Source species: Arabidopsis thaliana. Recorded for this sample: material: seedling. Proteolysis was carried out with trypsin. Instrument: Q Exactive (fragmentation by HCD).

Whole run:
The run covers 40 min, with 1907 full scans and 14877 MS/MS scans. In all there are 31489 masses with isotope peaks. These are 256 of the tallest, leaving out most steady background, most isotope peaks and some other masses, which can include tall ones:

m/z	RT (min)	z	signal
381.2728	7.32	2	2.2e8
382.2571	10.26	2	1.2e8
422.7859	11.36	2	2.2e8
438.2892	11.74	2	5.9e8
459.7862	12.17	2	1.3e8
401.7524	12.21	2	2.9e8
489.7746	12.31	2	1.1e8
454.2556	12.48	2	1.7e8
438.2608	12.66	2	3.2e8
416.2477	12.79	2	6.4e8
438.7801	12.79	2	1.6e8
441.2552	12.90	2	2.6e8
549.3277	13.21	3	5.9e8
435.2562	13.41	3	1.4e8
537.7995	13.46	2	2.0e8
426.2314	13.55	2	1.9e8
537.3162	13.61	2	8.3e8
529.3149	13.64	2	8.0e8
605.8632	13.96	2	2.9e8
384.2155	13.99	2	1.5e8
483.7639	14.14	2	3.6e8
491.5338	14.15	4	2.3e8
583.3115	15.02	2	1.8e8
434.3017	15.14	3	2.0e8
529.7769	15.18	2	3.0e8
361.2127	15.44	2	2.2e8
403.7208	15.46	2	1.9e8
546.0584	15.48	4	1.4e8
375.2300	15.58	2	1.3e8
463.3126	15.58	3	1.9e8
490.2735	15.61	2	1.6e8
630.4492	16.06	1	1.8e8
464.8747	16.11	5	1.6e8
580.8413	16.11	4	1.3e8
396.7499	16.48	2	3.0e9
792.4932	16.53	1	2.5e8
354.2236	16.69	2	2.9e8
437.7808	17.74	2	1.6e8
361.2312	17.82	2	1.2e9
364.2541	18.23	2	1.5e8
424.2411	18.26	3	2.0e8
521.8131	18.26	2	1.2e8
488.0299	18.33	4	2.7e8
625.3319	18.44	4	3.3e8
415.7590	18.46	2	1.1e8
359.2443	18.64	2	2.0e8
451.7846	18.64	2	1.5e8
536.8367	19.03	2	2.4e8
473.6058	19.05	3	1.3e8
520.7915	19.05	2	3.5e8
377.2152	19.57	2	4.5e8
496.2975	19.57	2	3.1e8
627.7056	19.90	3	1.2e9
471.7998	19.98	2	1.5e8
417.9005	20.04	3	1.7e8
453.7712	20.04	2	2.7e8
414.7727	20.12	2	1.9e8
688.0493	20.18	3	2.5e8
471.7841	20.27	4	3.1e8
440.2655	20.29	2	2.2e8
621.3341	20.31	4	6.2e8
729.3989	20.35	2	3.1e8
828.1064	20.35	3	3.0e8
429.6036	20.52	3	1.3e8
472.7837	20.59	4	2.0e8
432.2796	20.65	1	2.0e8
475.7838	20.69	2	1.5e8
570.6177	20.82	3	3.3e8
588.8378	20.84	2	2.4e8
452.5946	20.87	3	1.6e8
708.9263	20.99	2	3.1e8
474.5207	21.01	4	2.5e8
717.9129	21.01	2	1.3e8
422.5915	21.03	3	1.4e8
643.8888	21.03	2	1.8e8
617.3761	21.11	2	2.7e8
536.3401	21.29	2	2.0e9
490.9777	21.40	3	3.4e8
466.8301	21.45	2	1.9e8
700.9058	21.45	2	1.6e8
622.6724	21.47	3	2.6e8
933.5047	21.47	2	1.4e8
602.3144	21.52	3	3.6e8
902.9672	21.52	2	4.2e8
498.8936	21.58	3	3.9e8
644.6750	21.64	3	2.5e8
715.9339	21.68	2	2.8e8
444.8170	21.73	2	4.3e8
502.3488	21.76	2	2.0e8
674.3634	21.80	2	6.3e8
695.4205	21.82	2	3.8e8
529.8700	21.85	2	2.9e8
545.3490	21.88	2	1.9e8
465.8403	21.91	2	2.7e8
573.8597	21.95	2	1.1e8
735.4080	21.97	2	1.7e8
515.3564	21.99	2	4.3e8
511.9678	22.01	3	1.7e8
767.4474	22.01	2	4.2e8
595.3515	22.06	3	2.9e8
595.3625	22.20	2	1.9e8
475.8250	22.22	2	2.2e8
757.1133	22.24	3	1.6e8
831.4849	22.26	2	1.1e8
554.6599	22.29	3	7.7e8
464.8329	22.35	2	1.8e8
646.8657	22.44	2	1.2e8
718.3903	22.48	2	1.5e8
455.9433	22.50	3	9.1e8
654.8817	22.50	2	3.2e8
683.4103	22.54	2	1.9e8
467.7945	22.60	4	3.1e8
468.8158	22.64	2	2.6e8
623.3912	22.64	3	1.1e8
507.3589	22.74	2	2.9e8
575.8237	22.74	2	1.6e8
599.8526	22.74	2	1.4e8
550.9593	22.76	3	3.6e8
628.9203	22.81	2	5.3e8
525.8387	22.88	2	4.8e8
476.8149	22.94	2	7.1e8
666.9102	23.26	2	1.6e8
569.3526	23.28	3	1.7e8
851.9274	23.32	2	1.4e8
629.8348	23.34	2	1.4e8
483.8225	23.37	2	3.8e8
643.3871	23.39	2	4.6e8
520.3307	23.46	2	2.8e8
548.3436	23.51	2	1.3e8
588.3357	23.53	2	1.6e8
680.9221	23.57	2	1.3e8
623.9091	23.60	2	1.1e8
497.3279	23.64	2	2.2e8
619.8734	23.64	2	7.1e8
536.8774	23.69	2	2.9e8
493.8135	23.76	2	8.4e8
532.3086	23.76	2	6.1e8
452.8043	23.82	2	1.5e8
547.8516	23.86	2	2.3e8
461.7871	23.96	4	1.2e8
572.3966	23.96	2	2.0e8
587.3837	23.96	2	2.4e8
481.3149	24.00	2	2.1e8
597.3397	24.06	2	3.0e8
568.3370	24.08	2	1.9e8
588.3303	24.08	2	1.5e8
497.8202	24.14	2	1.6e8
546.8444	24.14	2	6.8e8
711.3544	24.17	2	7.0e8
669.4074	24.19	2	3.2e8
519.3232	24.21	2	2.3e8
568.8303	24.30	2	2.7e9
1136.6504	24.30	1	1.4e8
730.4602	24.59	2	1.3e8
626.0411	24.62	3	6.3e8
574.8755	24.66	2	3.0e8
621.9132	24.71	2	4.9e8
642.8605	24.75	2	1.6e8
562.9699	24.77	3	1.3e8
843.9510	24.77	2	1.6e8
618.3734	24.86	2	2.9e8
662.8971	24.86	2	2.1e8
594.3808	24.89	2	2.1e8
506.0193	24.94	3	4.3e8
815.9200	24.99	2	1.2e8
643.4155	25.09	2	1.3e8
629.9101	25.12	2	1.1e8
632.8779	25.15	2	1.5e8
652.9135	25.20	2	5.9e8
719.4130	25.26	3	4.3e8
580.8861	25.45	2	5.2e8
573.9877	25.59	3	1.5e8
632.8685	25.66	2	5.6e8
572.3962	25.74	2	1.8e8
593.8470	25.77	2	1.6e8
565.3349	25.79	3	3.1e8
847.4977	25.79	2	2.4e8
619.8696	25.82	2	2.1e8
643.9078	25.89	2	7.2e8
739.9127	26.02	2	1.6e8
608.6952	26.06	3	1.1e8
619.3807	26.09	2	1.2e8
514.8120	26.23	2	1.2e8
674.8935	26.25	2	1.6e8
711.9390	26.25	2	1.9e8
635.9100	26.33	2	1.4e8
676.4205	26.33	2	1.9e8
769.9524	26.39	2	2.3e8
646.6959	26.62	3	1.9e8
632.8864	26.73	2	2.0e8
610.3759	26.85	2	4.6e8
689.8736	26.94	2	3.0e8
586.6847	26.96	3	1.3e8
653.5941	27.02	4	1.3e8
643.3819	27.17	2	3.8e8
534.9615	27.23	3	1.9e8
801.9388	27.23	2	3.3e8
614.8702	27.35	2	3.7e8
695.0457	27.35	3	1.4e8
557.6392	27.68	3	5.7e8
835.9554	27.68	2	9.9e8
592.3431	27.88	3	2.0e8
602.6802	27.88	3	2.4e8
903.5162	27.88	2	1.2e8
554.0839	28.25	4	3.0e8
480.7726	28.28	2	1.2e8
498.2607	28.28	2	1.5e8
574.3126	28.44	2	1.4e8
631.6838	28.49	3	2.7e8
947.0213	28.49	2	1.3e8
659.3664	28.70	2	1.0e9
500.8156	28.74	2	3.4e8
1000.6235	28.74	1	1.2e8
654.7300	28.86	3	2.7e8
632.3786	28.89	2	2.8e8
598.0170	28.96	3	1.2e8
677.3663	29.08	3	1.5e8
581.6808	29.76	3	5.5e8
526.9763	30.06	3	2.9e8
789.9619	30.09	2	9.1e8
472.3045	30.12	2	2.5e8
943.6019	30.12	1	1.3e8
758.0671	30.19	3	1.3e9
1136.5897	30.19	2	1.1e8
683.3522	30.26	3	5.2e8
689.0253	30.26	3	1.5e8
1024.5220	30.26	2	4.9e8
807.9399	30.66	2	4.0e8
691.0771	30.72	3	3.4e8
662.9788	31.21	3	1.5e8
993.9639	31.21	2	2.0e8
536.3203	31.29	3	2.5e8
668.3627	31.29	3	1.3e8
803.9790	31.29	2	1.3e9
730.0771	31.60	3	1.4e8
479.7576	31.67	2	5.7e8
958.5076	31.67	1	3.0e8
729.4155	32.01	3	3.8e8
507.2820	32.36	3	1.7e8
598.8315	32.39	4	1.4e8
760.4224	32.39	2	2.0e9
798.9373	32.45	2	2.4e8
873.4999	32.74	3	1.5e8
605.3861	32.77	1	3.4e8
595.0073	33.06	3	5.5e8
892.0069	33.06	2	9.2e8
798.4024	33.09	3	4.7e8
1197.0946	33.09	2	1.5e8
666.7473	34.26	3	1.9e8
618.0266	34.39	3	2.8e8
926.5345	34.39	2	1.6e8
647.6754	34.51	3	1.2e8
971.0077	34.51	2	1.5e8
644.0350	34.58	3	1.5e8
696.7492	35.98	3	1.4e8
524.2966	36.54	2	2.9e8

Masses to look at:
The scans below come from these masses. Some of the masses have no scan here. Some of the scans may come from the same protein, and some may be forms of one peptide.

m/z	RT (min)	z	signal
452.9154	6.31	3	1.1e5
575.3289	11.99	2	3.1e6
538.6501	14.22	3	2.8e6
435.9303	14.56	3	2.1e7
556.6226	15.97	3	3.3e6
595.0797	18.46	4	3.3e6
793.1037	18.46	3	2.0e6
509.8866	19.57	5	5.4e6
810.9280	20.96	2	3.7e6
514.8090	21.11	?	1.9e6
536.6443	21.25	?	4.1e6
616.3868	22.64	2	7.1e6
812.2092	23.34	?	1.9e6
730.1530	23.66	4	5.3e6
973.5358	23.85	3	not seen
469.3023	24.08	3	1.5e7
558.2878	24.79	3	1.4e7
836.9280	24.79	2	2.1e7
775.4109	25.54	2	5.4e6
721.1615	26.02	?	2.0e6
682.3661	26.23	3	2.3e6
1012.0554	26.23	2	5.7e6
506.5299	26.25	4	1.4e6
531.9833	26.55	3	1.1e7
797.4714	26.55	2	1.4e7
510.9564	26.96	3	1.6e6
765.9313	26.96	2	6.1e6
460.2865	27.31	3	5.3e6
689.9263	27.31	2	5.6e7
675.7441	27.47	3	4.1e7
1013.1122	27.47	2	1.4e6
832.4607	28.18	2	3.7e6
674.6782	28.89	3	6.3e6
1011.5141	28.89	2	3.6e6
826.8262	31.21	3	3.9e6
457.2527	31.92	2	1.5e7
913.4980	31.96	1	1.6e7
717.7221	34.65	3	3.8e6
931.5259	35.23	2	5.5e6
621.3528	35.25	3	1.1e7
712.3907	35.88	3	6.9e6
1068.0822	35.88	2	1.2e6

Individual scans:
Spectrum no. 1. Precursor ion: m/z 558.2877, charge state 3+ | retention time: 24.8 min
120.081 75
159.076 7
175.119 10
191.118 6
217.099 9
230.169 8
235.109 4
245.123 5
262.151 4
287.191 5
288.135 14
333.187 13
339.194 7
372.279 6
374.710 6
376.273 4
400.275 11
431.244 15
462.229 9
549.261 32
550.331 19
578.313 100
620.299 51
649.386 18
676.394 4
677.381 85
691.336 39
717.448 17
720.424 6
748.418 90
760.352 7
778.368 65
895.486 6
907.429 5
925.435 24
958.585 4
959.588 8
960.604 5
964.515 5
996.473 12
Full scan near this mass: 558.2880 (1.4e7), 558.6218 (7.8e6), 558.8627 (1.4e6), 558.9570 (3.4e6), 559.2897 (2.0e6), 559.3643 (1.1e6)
Peak labels: 175.119: y1; 262.151: y2; 333.187: y3; 462.229: y4; 549.261: y5; 620.299: y6; 691.336: y7; 778.368: y8; 925.435: y9; 996.473: y10; 287.191: b1; 431.244: b3; 578.313: b4; 677.381: b5; 748.418: b6; 895.486: b7; 245.123: y2-NH3; 760.352: y8-H2O; 907.429: y9-H2O; 964.515: b8-H2O; 649.386: a5; 720.424: a6; 159.076: int. SA; 217.099: int. FS-H2O; 235.109: int. FS; 120.081: F immonium; 230.169: whole tag
ID: [TMT6plex]-GSGFVAFSAASEASR (0.99)
From: Polyadenylate-binding protein 4 (PAB4, O22173)

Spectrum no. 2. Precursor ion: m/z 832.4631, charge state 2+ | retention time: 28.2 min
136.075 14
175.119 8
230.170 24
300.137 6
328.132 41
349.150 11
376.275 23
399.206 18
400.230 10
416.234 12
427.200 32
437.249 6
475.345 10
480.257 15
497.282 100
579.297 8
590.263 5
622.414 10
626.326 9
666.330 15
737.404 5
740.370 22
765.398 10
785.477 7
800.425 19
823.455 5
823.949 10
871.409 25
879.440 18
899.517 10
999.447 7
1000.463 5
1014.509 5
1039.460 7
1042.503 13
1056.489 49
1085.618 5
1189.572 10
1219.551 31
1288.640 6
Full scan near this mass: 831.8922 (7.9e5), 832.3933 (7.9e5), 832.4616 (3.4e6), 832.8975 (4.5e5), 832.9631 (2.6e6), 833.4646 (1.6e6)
Peak labels: 376.275: y1; 475.345: y2; 622.414: y3; 785.477: y4; 899.517: y5; 1085.618: y7; 416.234: b2; 579.297: b3; 666.330: b4; 765.398: b5; 879.440: b6; 1042.503: b7; 1189.572: b8; 1288.640: b9; 737.404: a5; 1014.509: a7; 823.455: precursor-H2O(2+); 823.949: precursor-NH3(2+); 136.075: Y immonium; 230.170: whole tag
ID: [TMT6plex]-GEYSVNYFVK[TMT6plex] (0.90)
From: Alpha/beta-Hydrolases superfamily protein (CLD1, F4KBJ3)

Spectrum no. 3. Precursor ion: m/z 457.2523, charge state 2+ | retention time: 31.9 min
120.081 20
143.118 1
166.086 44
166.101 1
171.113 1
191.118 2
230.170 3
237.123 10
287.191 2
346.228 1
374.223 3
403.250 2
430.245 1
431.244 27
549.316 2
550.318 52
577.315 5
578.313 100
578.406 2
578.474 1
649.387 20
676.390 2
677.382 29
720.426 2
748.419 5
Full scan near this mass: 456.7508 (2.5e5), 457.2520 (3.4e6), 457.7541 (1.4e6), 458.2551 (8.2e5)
Compared with scan 1, this peptide measures about 759.35 Da lighter. Shared peaks include that scan's b1, b3, b4, b5 and b6. Moved by the same mass: that scan's y9 to 166.086 (y1 here), y10 to 237.123 (y2 here).
Peak labels: 166.086: y1; 237.123: y2; 287.191: b1; 374.223: b2; 431.244: b3; 578.313: b4; 677.382: b5; 748.419: b6; 346.228: a2; 403.250: a3; 550.318: a4; 649.387: a5; 720.426: a6; 143.118: int. VA-CO; 171.113: int. VA; 120.081: F immonium; 230.170: whole tag
ID: [TMT6plex]-GSGFVAF (0.99)
From: Polyadenylate-binding protein 4 (PAB4, O22173) (or a close relative)

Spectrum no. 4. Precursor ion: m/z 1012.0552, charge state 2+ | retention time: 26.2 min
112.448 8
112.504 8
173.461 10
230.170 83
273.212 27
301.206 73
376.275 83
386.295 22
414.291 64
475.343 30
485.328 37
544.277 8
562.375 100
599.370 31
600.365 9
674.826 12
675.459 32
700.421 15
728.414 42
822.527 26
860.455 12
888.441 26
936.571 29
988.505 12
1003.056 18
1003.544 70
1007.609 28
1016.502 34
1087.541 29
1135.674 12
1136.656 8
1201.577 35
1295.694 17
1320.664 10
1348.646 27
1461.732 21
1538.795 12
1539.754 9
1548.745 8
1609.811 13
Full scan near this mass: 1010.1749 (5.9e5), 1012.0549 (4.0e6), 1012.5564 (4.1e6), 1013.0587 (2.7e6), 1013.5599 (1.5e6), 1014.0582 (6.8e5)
Peak labels: 376.275: y1; 475.343: y2; 562.375: y3; 675.459: y4; 822.527: y5; 936.571: y6; 1007.609: y7; 1135.674: y8; 1295.694: y9; 1609.811: y12; 301.206: b1; 414.291: b2; 485.328: b3; 599.370: b4; 728.414: b5; 888.441: b6; 1016.502: b7; 1087.541: b8; 1201.577: b9; 1348.646: b10; 1461.732: b11; 273.212: a1; 386.295: a2; 700.421: a5; 988.505: a7; 1003.056: precursor-H2O(2+); 1003.544: precursor-NH3(2+); 230.170: whole tag
ID: [TMT6plex]-AIANEC[Carbamidomethyl]QANFISVK[TMT6plex] (0.99)
From: Cell division control protein 48 homolog A (CDC48A, P54609) (or a close relative)

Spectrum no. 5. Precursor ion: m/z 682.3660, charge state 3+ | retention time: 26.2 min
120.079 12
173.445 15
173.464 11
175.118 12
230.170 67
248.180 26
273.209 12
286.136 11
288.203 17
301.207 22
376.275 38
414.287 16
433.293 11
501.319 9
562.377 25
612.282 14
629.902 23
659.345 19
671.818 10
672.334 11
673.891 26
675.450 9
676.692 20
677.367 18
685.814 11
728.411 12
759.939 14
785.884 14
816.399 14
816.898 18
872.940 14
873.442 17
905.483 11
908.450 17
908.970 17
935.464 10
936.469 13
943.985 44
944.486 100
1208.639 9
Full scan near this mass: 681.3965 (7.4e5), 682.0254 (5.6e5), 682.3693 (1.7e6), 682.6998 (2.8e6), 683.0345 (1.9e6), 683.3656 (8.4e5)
Peak labels: no assignments
ID: no reliable match

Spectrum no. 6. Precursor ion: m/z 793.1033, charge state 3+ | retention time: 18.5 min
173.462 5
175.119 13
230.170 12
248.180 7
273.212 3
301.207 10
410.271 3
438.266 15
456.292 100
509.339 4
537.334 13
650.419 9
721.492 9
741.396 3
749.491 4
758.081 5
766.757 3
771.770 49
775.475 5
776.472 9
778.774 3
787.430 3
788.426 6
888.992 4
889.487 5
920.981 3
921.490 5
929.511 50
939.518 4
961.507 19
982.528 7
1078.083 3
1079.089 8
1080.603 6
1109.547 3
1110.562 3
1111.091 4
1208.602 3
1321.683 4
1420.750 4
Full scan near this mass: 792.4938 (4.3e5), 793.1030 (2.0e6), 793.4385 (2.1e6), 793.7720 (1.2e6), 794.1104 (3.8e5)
Peak labels: 175.119: y1; 456.292: y4; 982.528: y9; 741.396: y14(2+); 920.981: y17(2+); 301.207: b1; 438.266: b2; 537.334: b3; 650.419: b4; 749.491: b5; 961.507: b16(2+); 888.992: y17-CH4SO(2+); 273.212: a1; 410.271: a2; 509.339: a3; 721.492: a5; 771.770: precursor-CH4SO(3+); 787.430: precursor-NH3(3+); 230.170: whole tag; 889.487: y17-CH4SO(2+) 13C; 921.490: y17(2+) 13C
ID: [TMT6plex]-AHVIVM[Oxidation]GATNRPNSIDPALR (0.90)
From: Cell division control protein 48 homolog A (CDC48A, P54609) (or a close relative)

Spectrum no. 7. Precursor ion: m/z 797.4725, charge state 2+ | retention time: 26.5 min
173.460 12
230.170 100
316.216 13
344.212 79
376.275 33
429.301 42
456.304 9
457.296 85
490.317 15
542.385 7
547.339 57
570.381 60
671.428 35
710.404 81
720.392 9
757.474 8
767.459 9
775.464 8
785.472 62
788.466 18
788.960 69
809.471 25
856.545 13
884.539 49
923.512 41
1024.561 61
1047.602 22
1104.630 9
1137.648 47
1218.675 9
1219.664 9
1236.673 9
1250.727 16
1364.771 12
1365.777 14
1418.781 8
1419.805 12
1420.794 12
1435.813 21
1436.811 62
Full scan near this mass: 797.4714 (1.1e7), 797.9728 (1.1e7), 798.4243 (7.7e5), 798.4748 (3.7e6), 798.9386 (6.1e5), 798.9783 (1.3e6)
Peak labels: 376.275: y1; 490.317: y2; 547.339: y3; 710.404: y4; 809.471: y5; 923.512: y6; 1024.561: y7; 1137.648: y8; 1250.727: y9; 344.212: b1; 457.296: b2; 570.381: b3; 671.428: b4; 785.472: b5; 884.539: b6; 1047.602: b7; 1104.630: b8; 1218.675: b9; 767.459: b5-H2O; 316.216: a1; 429.301: a2; 542.385: a3; 757.474: a5; 856.545: a6; 788.466: precursor-H2O(2+); 788.960: precursor-NH3(2+); 230.170: whole tag
ID: [TMT6plex]-NILTNVYGNK[TMT6plex] (0.99)
From: Alpha/beta-Hydrolases superfamily protein (CLD1, F4KBJ3)

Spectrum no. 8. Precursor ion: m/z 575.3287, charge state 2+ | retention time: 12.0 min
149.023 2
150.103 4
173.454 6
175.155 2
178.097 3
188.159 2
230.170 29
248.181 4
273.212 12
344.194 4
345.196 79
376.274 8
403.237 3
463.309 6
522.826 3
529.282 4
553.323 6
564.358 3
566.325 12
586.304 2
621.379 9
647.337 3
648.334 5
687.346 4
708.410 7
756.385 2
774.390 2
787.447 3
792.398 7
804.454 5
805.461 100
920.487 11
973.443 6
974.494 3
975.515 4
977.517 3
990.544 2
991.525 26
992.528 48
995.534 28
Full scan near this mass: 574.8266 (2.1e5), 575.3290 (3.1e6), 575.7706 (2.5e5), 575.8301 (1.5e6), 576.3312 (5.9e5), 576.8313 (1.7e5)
Peak labels: 376.274: y1; 463.309: y2; 564.358: y3; 621.379: y4; 708.410: y5; 805.461: y6; 403.237: y6(2+); 345.196: b1; 529.282: b3; 586.304: b4; 687.346: b5; 774.390: b6; 787.447: y6-H2O; 756.385: b6-H2O; 566.325: precursor-H2O(2+); 230.170: whole tag
ID: [TMT6plex]-DPSGTSK[TMT6plex] (0.99)
From: Polyadenylate-binding protein 4 (PAB4, O22173)

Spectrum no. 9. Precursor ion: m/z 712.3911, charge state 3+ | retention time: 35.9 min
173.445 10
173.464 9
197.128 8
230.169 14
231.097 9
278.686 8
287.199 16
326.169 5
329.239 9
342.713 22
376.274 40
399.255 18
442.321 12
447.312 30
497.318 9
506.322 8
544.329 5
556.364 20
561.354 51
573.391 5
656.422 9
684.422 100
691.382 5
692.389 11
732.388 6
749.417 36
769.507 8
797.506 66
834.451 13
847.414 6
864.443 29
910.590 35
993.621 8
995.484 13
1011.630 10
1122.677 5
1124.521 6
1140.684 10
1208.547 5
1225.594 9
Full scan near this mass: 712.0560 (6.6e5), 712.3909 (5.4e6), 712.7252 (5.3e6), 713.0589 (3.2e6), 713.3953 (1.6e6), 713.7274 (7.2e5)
Peak labels: 376.274: y1; 447.312: y2; 561.354: y3; 692.389: y4; 749.417: y5; 864.443: y6; 995.484: y7; 1124.521: y8; 329.239: b1; 442.321: b2; 556.364: b3; 684.422: b4; 797.506: b5; 910.590: b6; 1011.630: b7; 1140.684: b8; 544.329: y3-NH3; 732.388: y5-NH3; 1208.547: y9-NH3; 993.621: b7-H2O; 1122.677: b8-H2O; 769.507: a5; 231.097: int. TE; 230.169: whole tag
ID: [TMT6plex]-VLNQLLTEMDGMNAK[TMT6plex] (0.99)
From: Cell division control protein 48 homolog A (CDC48A, P54609) (or a close relative)

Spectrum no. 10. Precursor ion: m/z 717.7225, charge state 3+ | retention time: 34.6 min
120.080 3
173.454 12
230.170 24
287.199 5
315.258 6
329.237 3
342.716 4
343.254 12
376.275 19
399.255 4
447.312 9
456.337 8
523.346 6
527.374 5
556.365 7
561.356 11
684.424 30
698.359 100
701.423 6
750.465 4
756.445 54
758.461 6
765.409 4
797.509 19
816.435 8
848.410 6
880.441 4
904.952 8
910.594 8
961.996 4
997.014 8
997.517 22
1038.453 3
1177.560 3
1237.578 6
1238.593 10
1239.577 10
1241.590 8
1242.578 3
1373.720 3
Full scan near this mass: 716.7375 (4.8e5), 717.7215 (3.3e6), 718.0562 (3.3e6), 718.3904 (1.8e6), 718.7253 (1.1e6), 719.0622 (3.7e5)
Against scan 9, this peptide measures about 15.99 Da heavier. Shared peaks include scan 9's b1, b3, b4, b5, b6, y1, y2 and y3. Shifted by that mass: that scan's y5 to 765.409, y6 to 880.441.
Peak labels: 376.275: y1; 447.312: y2; 561.356: y3; 765.409: y5; 880.441: y6; 329.237: b1; 556.365: b3; 684.424: b4; 797.509: b5; 910.594: b6; 230.170: whole tag
ID: [TMT6plex]-VLNQLLTEMDGM[Oxidation]NAK[TMT6plex] (0.99)
From: Cell division control protein 48 homolog A (CDC48A, P54609) (or a close relative)

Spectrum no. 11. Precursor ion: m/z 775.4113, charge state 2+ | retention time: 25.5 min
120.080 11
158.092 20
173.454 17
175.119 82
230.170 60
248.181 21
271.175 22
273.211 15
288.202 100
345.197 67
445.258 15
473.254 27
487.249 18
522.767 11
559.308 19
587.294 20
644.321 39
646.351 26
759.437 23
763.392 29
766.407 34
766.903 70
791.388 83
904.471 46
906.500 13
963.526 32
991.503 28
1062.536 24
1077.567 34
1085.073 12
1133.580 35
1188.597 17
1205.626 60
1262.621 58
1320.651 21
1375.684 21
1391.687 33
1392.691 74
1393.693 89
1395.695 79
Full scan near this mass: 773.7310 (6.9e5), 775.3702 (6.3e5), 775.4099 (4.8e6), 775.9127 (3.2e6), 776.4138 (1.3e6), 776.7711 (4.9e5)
Peak labels: 175.119: y1; 288.202: y2; 646.351: y6; 759.437: y7; 906.500: y8; 963.526: y9; 1077.567: y10; 1205.626: y11; 345.197: b1; 473.254: b2; 587.294: b3; 644.321: b4; 791.388: b5; 904.471: b6; 991.503: b7; 1062.536: b8; 1133.580: b9; 1262.621: b10; 158.092: y1-NH3; 271.175: y2-NH3; 1188.597: y11-NH3; 445.258: a2; 559.308: a3; 763.392: a5; 766.407: precursor-H2O(2+); 766.903: precursor-NH3(2+); 120.080: F immonium; 230.170: whole tag
ID: [TMT6plex]-DQNGFISAAELR (0.99)
From: Calmodulin-1 (CAM1, P0DH95) (or a close relative)

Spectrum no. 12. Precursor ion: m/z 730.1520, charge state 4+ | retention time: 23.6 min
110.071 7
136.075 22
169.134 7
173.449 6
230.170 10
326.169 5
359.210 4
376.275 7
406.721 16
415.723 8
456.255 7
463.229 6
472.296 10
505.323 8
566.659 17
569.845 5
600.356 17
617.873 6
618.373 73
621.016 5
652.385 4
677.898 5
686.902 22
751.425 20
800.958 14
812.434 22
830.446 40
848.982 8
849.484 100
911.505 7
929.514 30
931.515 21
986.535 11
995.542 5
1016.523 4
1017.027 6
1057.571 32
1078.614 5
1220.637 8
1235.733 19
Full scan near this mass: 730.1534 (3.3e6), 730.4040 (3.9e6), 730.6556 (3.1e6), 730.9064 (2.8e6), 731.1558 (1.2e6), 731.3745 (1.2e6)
Peak labels: 376.275: y1; 505.323: y2; 652.385: y3; 569.845: y5(2+); 1235.733: y6; 618.373: y6(2+); 686.902: y7(2+); 751.425: y8(2+); 800.958: y9(2+); 849.484: y10(2+); 566.659: y10(3+); 621.016: y11(3+); 359.210: b1; 472.296: b2; 600.356: b3; 830.446: b5; 929.514: b6; 1057.571: b7; 1220.637: b8; 677.898: y7-H2O(2+); 986.535: y12-NH3(2+); 812.434: b5-H2O; 911.505: b6-H2O; 326.169: int. PVE; 463.229: int. PVEH; 110.071: H immonium; 136.075: Y immonium; 230.170: whole tag
ID: [TMT6plex]-ELQETVQYPVEHPEK[TMT6plex]FEK[TMT6plex] (0.99)
From: Cell division control protein 48 homolog A (CDC48A, P54609) (or a close relative)

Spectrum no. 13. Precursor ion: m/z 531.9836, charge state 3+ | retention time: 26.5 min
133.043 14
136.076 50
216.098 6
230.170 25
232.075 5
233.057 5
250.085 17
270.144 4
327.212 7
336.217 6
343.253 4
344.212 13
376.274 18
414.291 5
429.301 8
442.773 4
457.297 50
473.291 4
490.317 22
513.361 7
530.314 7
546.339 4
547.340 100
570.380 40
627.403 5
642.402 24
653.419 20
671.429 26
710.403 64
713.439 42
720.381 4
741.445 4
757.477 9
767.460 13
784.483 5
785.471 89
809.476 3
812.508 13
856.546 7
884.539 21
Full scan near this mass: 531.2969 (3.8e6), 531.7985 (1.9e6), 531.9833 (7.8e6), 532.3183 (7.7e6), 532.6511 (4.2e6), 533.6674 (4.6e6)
Same neutral mass as scan 7, at another charge and at about the same time. Recurring here: scan 7's b4, b5, b6, y1, y2, y3, y4 and y5.
Peak labels: 376.274: y1; 490.317: y2; 547.340: y3; 710.403: y4; 809.476: y5; 344.212: b1; 457.297: b2; 570.380: b3; 671.429: b4; 785.471: b5; 884.539: b6; 473.291: y2-NH3; 530.314: y3-NH3; 653.419: b4-H2O; 767.460: b5-H2O; 429.301: a2; 757.477: a5; 856.546: a6; 216.098: int. TN; 136.076: Y immonium; 230.170: whole tag
ID: [TMT6plex]-NILTNVYGNK[TMT6plex] (0.99)
From: Alpha/beta-Hydrolases superfamily protein (CLD1, F4KBJ3)

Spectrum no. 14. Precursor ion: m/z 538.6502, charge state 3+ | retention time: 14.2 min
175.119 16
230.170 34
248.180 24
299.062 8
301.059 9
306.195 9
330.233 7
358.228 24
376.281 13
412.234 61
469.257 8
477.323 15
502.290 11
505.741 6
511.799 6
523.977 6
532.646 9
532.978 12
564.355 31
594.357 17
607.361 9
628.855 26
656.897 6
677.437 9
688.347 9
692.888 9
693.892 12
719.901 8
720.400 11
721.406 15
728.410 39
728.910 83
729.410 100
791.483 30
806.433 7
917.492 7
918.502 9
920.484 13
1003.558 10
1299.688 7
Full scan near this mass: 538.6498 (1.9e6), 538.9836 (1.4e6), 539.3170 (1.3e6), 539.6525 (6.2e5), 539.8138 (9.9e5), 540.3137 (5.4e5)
Peak labels: 376.281: y1; 477.323: y2; 564.355: y3; 677.437: y4; 791.483: y5; 1003.558: y7; 502.290: y7(2+); 628.855: y9(2+); 358.228: b1; 306.195: b3(2+); 412.234: b5(2+); 469.257: b6(2+); 594.357: b3-NH3; 806.433: b5-NH3; 920.484: b6-NH3; 330.233: a1; 532.646: precursor-H2O(3+); 532.978: precursor-NH3(3+); 230.170: whole tag
ID: [TMT6plex]-QPRPDNLSTK[TMT6plex] (0.99)
From: Pentatricopeptide repeat-containing protein At4g35850, mitochondrial (At4g35850, Q8VYR5)

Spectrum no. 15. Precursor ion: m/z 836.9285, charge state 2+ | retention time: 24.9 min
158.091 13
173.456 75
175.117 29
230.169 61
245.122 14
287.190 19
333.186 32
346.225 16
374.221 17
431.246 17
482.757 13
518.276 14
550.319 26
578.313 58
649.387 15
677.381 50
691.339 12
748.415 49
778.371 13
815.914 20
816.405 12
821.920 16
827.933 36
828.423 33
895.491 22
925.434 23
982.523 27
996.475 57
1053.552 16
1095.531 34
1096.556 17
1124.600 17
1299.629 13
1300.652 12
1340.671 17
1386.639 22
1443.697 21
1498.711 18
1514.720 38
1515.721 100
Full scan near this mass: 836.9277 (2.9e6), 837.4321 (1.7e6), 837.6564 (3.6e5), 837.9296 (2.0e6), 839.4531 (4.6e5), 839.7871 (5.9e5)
The same neutral mass as scan 1, at another charge and at about the same time. Recurring here: scan 1's b6, b7, y1, y3, y7, y8, y9 and y10.
Peak labels: 175.117: y1; 333.186: y3; 691.339: y7; 778.371: y8; 925.434: y9; 996.475: y10; 1095.531: y11; 1299.629: y13; 1386.639: y14; 287.190: b1; 374.221: b2; 431.246: b3; 578.313: b4; 677.381: b5; 748.415: b6; 895.491: b7; 982.523: b8; 1053.552: b9; 1124.600: b10; 1340.671: b12; 1498.711: b14; 158.091: y1-NH3; 245.122: y2-NH3; 346.225: a2; 550.319: a4; 649.387: a5; 827.933: precursor-H2O(2+); 828.423: precursor-NH3(2+); 230.169: whole tag
ID: [TMT6plex]-GSGFVAFSAASEASR (0.99)
From: Polyadenylate-binding protein 4 (PAB4, O22173)

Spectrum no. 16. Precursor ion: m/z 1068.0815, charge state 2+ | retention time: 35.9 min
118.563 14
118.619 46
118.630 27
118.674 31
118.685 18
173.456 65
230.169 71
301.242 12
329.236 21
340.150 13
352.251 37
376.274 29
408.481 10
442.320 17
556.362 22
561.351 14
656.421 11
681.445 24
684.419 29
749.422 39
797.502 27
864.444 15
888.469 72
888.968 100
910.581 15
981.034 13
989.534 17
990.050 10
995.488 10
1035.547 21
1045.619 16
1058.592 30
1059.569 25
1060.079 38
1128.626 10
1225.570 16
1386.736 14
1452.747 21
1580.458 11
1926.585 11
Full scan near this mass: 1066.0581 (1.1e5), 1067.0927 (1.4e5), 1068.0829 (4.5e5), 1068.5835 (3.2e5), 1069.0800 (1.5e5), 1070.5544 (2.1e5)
Same neutral mass as scan 9, at another charge and at about the same time. Recurring here: that scan's b4, b5, b6, y1, y3, y5, y6 and y7.
Peak labels: 376.274: y1; 561.351: y3; 749.422: y5; 864.444: y6; 995.488: y7; 1225.570: y9; 329.236: b1; 442.320: b2; 556.362: b3; 684.419: b4; 797.502: b5; 910.581: b6; 1386.736: b10; 301.242: a1; 656.421: a4; 1059.569: precursor-NH3(2+); 230.169: whole tag; 1060.079: precursor-NH3(2+) 13C
ID: [TMT6plex]-VLNQLLTEMDGMNAK[TMT6plex] (0.99)
From: Cell division control protein 48 homolog A (CDC48A, P54609) (or a close relative)

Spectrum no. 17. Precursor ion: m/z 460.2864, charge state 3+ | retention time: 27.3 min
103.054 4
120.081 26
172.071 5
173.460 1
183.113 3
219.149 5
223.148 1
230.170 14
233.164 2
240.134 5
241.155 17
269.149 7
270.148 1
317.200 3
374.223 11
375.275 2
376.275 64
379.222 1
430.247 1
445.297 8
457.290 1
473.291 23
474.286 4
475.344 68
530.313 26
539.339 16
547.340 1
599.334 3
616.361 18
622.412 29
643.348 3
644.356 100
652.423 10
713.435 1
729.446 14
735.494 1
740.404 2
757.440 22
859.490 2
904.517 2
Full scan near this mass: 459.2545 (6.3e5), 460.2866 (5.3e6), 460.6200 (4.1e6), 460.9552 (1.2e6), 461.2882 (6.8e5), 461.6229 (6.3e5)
Peak labels: 376.275: y1; 475.344: y2; 622.412: y3; 735.494: y4; 317.200: b1; 374.223: b2; 473.291: b3; 530.313: b4; 644.356: b5; 757.440: b6; 445.297: a3; 616.361: a5; 729.446: a6; 172.071: int. GN; 120.081: F immonium; 230.170: whole tag
ID: [TMT6plex]-SGVGNLFVK[TMT6plex] (0.99)
From: Polyadenylate-binding protein 4 (PAB4, O22173)

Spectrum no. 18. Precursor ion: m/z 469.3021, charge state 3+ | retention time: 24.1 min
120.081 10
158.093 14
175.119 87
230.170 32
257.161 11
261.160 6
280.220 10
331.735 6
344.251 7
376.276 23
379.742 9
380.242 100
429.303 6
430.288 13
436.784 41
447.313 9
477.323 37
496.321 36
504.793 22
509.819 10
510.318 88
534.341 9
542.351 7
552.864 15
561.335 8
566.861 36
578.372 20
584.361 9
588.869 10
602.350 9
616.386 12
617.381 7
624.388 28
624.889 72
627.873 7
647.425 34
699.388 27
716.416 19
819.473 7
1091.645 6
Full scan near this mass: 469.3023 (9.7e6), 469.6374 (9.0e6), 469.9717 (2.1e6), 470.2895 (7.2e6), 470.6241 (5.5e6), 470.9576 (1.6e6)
Peak labels: 175.119: y1; 534.341: y4; 647.425: y5; 819.473: y7; 380.242: b3(2+); 436.784: b4(2+); 510.318: b5(2+); 566.861: b6(2+); 158.093: y1-NH3; 257.161: y2-NH3; 261.160: int. LF; 120.081: F immonium; 230.170: whole tag
ID: [TMT6plex]-K[TMT6plex]GDLFLVR (0.99)
From: Cell division control protein 48 homolog A (CDC48A, P54609) (or a close relative)

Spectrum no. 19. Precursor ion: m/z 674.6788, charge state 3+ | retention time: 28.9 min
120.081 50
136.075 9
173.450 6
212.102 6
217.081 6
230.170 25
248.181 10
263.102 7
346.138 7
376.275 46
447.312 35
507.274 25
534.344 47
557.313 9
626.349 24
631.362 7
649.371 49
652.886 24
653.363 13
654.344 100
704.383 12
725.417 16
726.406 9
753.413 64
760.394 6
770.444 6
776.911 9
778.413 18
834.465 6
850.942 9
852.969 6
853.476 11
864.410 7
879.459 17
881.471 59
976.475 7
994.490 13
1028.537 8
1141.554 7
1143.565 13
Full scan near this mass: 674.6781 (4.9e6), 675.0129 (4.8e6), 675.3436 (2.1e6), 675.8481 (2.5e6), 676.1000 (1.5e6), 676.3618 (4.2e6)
Peak labels: 376.275: y1; 447.312: y2; 534.344: y3; 649.371: y4; 778.413: y5; 879.459: y6; 994.490: y7; 1141.554: y8; 507.274: b3; 654.344: b4; 753.413: b5; 881.471: b6; 1028.537: b7; 1143.565: b8; 631.362: y4-H2O; 976.475: y7-H2O; 626.349: a4; 725.417: a5; 853.476: a6; 217.081: int. DT; 263.102: int. FD; 120.081: F immonium; 136.075: Y immonium; 230.170: whole tag
ID: [TMT6plex]-GYGFVQFDTEDSAK[TMT6plex] (0.99)
From: Polyadenylate-binding protein 4 (PAB4, O22173)

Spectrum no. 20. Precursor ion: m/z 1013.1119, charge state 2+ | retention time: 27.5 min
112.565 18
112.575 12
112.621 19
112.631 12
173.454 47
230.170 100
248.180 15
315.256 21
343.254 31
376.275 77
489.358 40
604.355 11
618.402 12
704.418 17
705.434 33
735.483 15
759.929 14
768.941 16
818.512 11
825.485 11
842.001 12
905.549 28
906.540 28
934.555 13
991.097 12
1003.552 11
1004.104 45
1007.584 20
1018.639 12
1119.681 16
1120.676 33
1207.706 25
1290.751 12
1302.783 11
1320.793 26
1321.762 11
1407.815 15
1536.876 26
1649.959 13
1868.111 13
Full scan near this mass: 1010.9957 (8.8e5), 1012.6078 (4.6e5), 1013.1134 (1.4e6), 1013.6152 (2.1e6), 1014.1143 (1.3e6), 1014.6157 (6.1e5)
Peak labels: 376.275: y1; 489.358: y2; 705.434: y4; 818.512: y5; 905.549: y6; 1018.639: y7; 1007.584: b5; 1120.676: b6; 1207.706: b7; 604.355: b7(2+); 1320.793: b8; 1536.876: b10; 768.941: b10(2+); 1649.959: b11; 825.485: b11(2+); 1302.783: b8-H2O; 759.929: b10-H2O(2+); 1004.104: precursor-H2O(2+); 230.170: whole tag
ID: [TMT6plex]-FK[TMT6plex]SGEISIESIK[TMT6plex] (0.35) or [TMT6plex]-FK[TMT6plex]SGEISEISIK[TMT6plex] (0.35)
Two adjacent residues could be the other way round.

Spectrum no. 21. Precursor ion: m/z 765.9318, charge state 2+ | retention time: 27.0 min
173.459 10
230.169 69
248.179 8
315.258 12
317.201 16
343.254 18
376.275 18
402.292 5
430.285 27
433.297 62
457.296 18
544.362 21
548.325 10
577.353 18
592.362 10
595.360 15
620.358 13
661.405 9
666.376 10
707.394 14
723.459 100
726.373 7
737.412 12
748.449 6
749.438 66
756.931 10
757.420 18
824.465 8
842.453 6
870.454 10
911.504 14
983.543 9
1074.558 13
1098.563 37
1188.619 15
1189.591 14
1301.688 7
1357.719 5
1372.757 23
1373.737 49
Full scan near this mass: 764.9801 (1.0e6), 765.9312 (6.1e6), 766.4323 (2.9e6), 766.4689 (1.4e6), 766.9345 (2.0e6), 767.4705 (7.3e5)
Peak labels: 376.275: y1; 433.297: y2; 548.325: y3; 661.405: y4; 824.465: y5; 911.504: y6; 1074.558: y7; 1188.619: y8; 343.254: b1; 457.296: b2; 620.358: b3; 707.394: b4; 870.454: b5; 983.543: b6; 1098.563: b7; 315.258: a1; 592.362: a3; 842.453: a5; 756.931: precursor-H2O(2+); 757.420: precursor-NH3(2+); 230.169: whole tag
ID: [TMT6plex]-LNYSYLN[Deamidated]GK[TMT6plex] (0.99)
From: Polyadenylate-binding protein 4 (PAB4, O22173)

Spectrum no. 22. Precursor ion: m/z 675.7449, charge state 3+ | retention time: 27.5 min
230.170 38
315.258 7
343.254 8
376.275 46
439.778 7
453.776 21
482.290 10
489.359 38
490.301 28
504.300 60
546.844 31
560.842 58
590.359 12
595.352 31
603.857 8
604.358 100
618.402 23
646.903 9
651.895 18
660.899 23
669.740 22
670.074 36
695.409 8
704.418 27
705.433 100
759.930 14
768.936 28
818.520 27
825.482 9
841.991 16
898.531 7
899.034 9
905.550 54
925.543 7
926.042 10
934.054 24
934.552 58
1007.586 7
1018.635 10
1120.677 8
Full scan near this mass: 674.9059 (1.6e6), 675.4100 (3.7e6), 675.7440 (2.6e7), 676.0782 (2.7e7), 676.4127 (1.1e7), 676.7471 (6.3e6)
Peak labels: 376.275: y1; 489.359: y2; 818.520: y5; 905.550: y6; 1018.635: y7; 439.778: b4(2+); 1007.586: b5; 504.300: b5(2+); 1120.677: b6; 560.842: b6(2+); 604.358: b7(2+); 768.936: b10(2+); 825.482: b11(2+); 595.352: b7-H2O(2+); 759.930: b10-H2O(2+); 669.740: precursor-H2O(3+); 670.074: precursor-NH3(3+); 230.170: whole tag
ID: [TMT6plex]-FK[TMT6plex]SGEISEISIK[TMT6plex] (0.75) or [TMT6plex]-FK[TMT6plex]SGEISIESIK[TMT6plex] (0.20)
Two adjacent residues could be the other way round.
From: GEX2 N-terminal Ig-like domain-containing protein (AN1_LOCUS25161, A0A654G9E0), if the peptide is right

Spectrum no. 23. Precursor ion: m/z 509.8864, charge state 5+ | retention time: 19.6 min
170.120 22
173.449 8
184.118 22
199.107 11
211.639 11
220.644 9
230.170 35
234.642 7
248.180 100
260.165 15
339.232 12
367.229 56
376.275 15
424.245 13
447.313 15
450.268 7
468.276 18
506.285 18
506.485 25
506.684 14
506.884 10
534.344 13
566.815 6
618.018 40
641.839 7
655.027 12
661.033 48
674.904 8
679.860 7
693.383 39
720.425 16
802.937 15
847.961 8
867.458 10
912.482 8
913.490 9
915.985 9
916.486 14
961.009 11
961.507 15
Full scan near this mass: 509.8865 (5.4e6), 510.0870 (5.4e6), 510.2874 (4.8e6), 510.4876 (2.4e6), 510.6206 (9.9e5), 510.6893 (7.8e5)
Peak labels: no assignments
ID: none found

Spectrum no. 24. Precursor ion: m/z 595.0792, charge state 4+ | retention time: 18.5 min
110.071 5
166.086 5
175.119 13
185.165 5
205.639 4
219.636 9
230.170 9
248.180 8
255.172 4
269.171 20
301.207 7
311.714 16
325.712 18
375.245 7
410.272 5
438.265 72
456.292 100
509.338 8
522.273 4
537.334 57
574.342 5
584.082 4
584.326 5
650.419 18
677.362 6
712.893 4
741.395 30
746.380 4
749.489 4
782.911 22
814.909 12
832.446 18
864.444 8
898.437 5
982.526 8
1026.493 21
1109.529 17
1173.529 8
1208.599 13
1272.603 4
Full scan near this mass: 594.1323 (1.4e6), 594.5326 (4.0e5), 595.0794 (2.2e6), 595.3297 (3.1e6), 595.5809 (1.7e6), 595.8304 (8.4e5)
The same neutral mass as scan 6, in a different charge state and at about the same time. Recurring here: scan 6's b2, b3, b4, b5, y1, y4, y9 and y14(2+).
Peak labels: 175.119: y1; 456.292: y4; 982.526: y9; 677.362: y12(2+); 741.395: y14(2+); 814.909: y15(2+); 864.444: y16(2+); 301.207: b1; 438.265: b2; 219.636: b2(2+); 537.334: b3; 269.171: b3(2+); 650.419: b4; 325.712: b4(2+); 749.489: b5; 375.245: b5(2+); 782.911: y15-CH4SO(2+); 832.446: y16-CH4SO(2+); 410.272: a2; 509.338: a3; 110.071: H immonium; 230.170: whole tag
ID: [TMT6plex]-AHVIVM[Oxidation]GATNRPNSIDPALR (0.99)
From: Cell division control protein 48 homolog A (CDC48A, P54609) (or a close relative)

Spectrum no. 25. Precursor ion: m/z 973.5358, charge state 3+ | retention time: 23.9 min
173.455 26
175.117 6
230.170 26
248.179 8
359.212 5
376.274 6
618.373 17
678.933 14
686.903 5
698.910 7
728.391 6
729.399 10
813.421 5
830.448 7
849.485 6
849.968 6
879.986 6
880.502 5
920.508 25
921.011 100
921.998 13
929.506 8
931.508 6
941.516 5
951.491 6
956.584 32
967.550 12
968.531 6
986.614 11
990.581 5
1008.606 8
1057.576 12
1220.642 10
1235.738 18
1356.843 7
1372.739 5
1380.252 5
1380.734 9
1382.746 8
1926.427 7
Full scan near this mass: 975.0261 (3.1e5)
Peak labels: 376.274: y1; 1235.738: y6; 618.373: y6(2+); 686.903: y7(2+); 849.485: y10(2+); 359.212: b1; 729.399: b4; 830.448: b5; 929.506: b6; 1057.576: b7; 1220.642: b8; 813.421: b5-NH3; 230.170: whole tag
ID: [TMT6plex]-ELQETVQYPVEHPEK[TMT6plex]FEK[TMT6plex] with an M+1 precursor (0.99)
From: Cell division control protein 48 homolog A (CDC48A, P54609) (or a close relative)

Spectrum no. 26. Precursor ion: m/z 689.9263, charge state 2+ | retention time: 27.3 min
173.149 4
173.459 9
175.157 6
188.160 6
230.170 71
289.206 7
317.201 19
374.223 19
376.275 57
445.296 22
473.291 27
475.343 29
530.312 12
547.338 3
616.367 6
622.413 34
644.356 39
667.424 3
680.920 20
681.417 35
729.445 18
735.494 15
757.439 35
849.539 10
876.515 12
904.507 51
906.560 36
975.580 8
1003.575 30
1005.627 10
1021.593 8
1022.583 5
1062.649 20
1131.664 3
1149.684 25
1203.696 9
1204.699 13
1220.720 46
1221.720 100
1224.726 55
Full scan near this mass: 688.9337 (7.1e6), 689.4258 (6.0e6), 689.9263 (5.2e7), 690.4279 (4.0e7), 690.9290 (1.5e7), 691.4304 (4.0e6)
Same neutral mass as scan 17, at another charge and at about the same time. Recurring here: scan 17's b3, b4, b5, b6, y1, y2, y3 and y4.
Peak labels: 376.275: y1; 475.343: y2; 622.413: y3; 735.494: y4; 849.539: y5; 906.560: y6; 1005.627: y7; 1062.649: y8; 317.201: b1; 374.223: b2; 473.291: b3; 530.312: b4; 644.356: b5; 757.439: b6; 904.507: b7; 1003.575: b8; 289.206: a1; 445.296: a3; 729.445: a6; 876.515: a7; 975.580: a8; 680.920: precursor-H2O(2+); 681.417: precursor-NH3(2+); 230.170: whole tag
ID: [TMT6plex]-SGVGNLFVK[TMT6plex] (0.99)
From: Polyadenylate-binding protein 4 (PAB4, O22173)

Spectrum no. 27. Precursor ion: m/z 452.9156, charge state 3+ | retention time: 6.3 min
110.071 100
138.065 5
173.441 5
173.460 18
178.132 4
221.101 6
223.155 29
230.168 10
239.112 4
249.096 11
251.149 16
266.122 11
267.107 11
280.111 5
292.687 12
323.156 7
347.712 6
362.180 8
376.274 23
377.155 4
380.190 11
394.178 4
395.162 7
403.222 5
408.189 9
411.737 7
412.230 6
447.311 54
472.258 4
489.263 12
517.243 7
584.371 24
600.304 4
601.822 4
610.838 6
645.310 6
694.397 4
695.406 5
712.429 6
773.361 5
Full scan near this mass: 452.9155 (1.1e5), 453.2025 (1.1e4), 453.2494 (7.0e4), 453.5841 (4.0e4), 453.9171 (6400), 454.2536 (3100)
Peak labels: 376.274: y1; 447.311: y2; 584.371: y3; 292.687: y3(2+); 712.429: y4; 251.149: b2; 380.190: b3; 517.243: b4; 645.310: b5; 323.156: b5(2+); 773.361: b6; 695.406: y4-NH3; 412.230: y5-NH3(2+); 601.822: y8-NH3(2+); 362.180: b3-H2O; 223.155: a2; 239.112: int. EH-CO; 249.096: int. EH-H2O; 266.122: int. HQ; 267.107: int. EH; 377.155: int. EHQ-H2O; 394.178: int. HQQ; 395.162: int. EHQ; 110.071: H immonium; 230.168: whole tag
ID: HLEHQQHAK[TMT6plex] (0.99)
From: AT4g30010/F6G3_40 (At4g30010, Q9SZV4)

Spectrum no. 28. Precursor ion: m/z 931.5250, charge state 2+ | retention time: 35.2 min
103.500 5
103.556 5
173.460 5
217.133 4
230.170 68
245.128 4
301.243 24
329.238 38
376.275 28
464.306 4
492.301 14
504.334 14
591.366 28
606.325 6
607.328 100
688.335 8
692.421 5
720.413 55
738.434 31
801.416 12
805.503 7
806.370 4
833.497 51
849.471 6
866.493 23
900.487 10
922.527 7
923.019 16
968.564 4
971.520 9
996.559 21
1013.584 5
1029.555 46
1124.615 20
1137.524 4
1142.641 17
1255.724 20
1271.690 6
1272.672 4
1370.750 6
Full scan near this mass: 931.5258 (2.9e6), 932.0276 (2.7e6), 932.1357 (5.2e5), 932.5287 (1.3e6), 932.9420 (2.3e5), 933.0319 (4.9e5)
Peak labels: 376.275: y1; 504.334: y2; 591.366: y3; 738.434: y4; 866.493: y5; 1029.555: y6; 1142.641: y7; 1255.724: y8; 1370.750: y9; 329.238: b1; 492.301: b2; 607.328: b3; 720.413: b4; 833.497: b5; 996.559: b6; 1124.615: b7; 1271.690: b8; 849.471: y5-NH3; 301.243: a1; 464.306: a2; 692.421: a4; 805.503: a5; 968.564: a6; 922.527: precursor-H2O(2+); 923.019: precursor-NH3(2+); 230.170: whole tag
ID: [TMT6plex]-VYDLIYQFSQK[TMT6plex] (0.99)
From: MLP-like protein 329 (MLP329, Q9ZVF2)

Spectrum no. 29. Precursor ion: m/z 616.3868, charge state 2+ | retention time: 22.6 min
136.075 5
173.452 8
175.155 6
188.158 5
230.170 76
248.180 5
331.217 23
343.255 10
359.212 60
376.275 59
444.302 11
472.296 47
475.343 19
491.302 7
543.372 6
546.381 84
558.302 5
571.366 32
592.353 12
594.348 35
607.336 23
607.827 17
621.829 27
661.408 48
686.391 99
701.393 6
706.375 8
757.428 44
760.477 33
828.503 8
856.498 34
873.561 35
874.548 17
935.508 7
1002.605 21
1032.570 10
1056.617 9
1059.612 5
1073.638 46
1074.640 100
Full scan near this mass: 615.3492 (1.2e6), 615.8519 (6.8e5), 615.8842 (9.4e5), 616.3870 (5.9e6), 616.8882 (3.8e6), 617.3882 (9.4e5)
Peak labels: 376.275: y1; 475.343: y2; 546.381: y3; 661.408: y4; 760.477: y5; 873.561: y6; 359.212: b1; 472.296: b2; 571.366: b3; 686.391: b4; 757.428: b5; 856.498: b6; 331.217: a1; 444.302: a2; 543.372: a3; 828.503: a6; 230.170: whole tag
ID: [TMT6plex]-ELVDAVK[TMT6plex] (0.99)
From: NADP-dependent malic enzyme 4, chloroplastic (NADP-ME4, Q9CA83)

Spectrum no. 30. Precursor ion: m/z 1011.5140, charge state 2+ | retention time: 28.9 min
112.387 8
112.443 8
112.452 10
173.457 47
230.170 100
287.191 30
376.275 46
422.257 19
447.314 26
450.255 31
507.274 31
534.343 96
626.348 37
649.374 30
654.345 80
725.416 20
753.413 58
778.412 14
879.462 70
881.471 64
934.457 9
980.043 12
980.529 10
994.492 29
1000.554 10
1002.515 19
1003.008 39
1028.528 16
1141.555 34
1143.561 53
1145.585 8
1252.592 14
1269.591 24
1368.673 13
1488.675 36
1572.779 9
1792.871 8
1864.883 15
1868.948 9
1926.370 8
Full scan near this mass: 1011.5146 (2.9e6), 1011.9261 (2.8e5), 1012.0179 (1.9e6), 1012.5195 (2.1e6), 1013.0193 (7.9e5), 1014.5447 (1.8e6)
Same neutral mass as scan 19, at another charge and at about the same time. Recurring here: scan 19's y1, y2, y3, y4, y5, y6, y7 and y8.
Peak labels: 376.275: y1; 447.314: y2; 534.343: y3; 649.374: y4; 778.412: y5; 879.462: y6; 994.492: y7; 1141.555: y8; 1368.673: y10; 1572.779: y12; 287.191: b1; 450.255: b2; 507.274: b3; 654.345: b4; 753.413: b5; 881.471: b6; 1028.528: b7; 1143.561: b8; 1488.675: b11; 1252.592: y9-NH3; 422.257: a2; 626.348: a4; 725.416: a5; 1002.515: precursor-H2O(2+); 1003.008: precursor-NH3(2+); 230.170: whole tag
ID: [TMT6plex]-GYGFVQFDTEDSAK[TMT6plex] (0.99)
From: Polyadenylate-binding protein 4 (PAB4, O22173)

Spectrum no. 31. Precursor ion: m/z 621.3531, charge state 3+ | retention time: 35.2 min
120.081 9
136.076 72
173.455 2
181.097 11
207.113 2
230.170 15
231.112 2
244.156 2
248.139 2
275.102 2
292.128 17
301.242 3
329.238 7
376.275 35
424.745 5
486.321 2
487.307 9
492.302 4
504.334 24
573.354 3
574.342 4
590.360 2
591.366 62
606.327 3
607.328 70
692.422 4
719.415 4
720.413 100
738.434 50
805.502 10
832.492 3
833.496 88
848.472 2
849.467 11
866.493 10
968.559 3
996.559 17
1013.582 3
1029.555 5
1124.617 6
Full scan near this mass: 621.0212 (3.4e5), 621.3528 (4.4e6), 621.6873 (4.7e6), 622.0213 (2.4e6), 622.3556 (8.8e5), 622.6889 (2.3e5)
Same neutral mass as scan 28, in a different charge state and at about the same time. Shared peaks include that scan's b6, b7, y1, y2, y3, y4, y5 and y6.
Peak labels: 376.275: y1; 504.334: y2; 591.366: y3; 738.434: y4; 866.493: y5; 1029.555: y6; 329.238: b1; 492.302: b2; 607.328: b3; 720.413: b4; 833.496: b5; 996.559: b6; 1124.617: b7; 486.321: y2-H2O; 487.307: y2-NH3; 244.156: y2-NH3(2+); 573.354: y3-H2O; 574.342: y3-NH3; 849.467: y5-NH3; 424.745: y5-H2O(2+); 301.242: a1; 692.422: a4; 805.502: a5; 968.559: a6; 292.128: int. YQ; 120.081: F immonium; 136.076: Y immonium; 230.170: whole tag
ID: [TMT6plex]-VYDLIYQFSQK[TMT6plex] (0.99)
From: MLP-like protein 329 (MLP329, Q9ZVF2)

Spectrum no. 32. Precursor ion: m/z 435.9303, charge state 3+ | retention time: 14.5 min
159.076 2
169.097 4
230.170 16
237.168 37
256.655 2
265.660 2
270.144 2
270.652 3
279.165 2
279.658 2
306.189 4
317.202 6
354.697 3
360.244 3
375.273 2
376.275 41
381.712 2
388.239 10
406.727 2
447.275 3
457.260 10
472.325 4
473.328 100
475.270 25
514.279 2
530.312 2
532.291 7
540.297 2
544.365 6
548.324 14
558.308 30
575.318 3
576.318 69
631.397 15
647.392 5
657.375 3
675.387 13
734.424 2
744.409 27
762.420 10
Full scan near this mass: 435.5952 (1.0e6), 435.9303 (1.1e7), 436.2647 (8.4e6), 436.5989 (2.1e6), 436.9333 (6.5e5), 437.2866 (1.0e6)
Peak labels: 376.275: y1; 317.202: b1; 530.312: b4; 744.409: b6; 544.365: y3-H2O; 230.170: whole tag
ID: [TMT6plex]-SGGVVDVSK[TMT6plex] (0.60)
From: DNA topoisomerase 4 subunit B (DUF810) (At4g11670, A0A1P8B6L8), if the peptide is right

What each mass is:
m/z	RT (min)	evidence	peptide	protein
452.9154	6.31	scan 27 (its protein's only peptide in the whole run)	HLEHQQHAK[TMT6plex]	AT4g30010/F6G3_40 (Q9SZV4) (rests on one peptide)
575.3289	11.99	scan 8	[TMT6plex]-DPSGTSK[TMT6plex]	PAB4
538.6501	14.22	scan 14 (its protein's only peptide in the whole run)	[TMT6plex]-QPRPDNLSTK[TMT6plex]	At4g35850 (rests on one peptide)
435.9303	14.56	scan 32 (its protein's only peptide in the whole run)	[TMT6plex]-SGGVVDVSK[TMT6plex] (uncertain)	DNA topoisomerase 4 subunit B (DUF810) (A0A1P8B6L8), if the peptide is right (rests on one peptide)
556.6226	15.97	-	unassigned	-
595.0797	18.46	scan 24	[TMT6plex]-AHVIVM[Oxidation]GATNRPNSIDPALR	CDC48A (or a close relative)
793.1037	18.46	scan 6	[TMT6plex]-AHVIVM[Oxidation]GATNRPNSIDPALR	CDC48A (or a close relative)
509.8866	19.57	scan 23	unassigned	-
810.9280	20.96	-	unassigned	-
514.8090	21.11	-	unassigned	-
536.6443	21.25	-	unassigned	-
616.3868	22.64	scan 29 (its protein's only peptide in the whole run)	[TMT6plex]-ELVDAVK[TMT6plex]	NADP-ME4 (rests on one peptide)
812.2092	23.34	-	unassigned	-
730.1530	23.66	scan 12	[TMT6plex]-ELQETVQYPVEHPEK[TMT6plex]FEK[TMT6plex]	CDC48A (or a close relative)
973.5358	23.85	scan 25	[TMT6plex]-ELQETVQYPVEHPEK[TMT6plex]FEK[TMT6plex] with an M+1 precursor	CDC48A (or a close relative)
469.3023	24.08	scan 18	[TMT6plex]-K[TMT6plex]GDLFLVR	CDC48A (or a close relative)
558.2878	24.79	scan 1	[TMT6plex]-GSGFVAFSAASEASR	PAB4
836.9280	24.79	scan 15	[TMT6plex]-GSGFVAFSAASEASR	PAB4
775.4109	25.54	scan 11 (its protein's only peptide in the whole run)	[TMT6plex]-DQNGFISAAELR	CAM1 (or a close relative) (rests on one peptide)
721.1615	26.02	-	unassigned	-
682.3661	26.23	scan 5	unassigned	-
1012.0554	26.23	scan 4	[TMT6plex]-AIANEC[Carbamidomethyl]QANFISVK[TMT6plex]	CDC48A (or a close relative)
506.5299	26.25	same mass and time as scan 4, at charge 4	[TMT6plex]-AIANEC[Carbamidomethyl]QANFISVK[TMT6plex]	CDC48A (or a close relative)
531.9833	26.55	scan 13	[TMT6plex]-NILTNVYGNK[TMT6plex]	CLD1
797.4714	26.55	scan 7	[TMT6plex]-NILTNVYGNK[TMT6plex]	CLD1
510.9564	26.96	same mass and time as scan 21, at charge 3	[TMT6plex]-LNYSYLN[Deamidated]GK[TMT6plex]	PAB4
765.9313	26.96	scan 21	[TMT6plex]-LNYSYLN[Deamidated]GK[TMT6plex]	PAB4
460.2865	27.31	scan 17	[TMT6plex]-SGVGNLFVK[TMT6plex]	PAB4
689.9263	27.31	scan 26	[TMT6plex]-SGVGNLFVK[TMT6plex]	PAB4
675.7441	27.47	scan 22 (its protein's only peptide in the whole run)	[TMT6plex]-FK[TMT6plex]SGEISEISIK[TMT6plex] (uncertain)	GEX2 N-terminal Ig-like domain-containing protein (A0A654G9E0), if the peptide is right (rests on one peptide)
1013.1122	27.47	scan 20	[TMT6plex]-FK[TMT6plex]SGEISIESIK[TMT6plex] (only a guess)	-
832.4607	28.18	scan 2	[TMT6plex]-GEYSVNYFVK[TMT6plex]	CLD1
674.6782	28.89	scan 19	[TMT6plex]-GYGFVQFDTEDSAK[TMT6plex]	PAB4
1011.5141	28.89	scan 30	[TMT6plex]-GYGFVQFDTEDSAK[TMT6plex]	PAB4
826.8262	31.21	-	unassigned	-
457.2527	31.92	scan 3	[TMT6plex]-GSGFVAF	PAB4 (or a close relative)
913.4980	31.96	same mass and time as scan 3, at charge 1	[TMT6plex]-GSGFVAF	PAB4 (or a close relative)
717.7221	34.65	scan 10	[TMT6plex]-VLNQLLTEMDGM[Oxidation]NAK[TMT6plex]	CDC48A (or a close relative)
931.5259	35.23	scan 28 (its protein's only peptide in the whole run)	[TMT6plex]-VYDLIYQFSQK[TMT6plex]	MLP329 (rests on one peptide)
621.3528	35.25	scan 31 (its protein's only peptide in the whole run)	[TMT6plex]-VYDLIYQFSQK[TMT6plex]	MLP329 (rests on one peptide)
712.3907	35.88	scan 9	[TMT6plex]-VLNQLLTEMDGMNAK[TMT6plex]	CDC48A (or a close relative)
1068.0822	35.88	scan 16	[TMT6plex]-VLNQLLTEMDGMNAK[TMT6plex]	CDC48A (or a close relative)

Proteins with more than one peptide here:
- Scans 1, 3, 8, 15, 17, 19, 21, 26 and 30: 6 peptides of Polyadenylate-binding protein 4 (PAB4, O22173). These scans cover residues 107-115, 131-139, 175-188 and 362-383 of its 662 residues. 1 of the peptides could also come from a close relative.
- Scans 2, 7 and 13: 2 peptides of Alpha/beta-Hydrolases superfamily protein (CLD1, F4KBJ3). These scans cover residues 71-80 and 253-262 of its 374 residues.
- Scans 4, 6, 9, 10, 12, 16, 18, 24 and 25: 5 peptides of Cell division control protein 48 homolog A (CDC48A, P54609). These scans cover residues 152-159, 342-361, 491-508, 533-546 and 604-618 of its 809 residues. Each could also come from a close relative.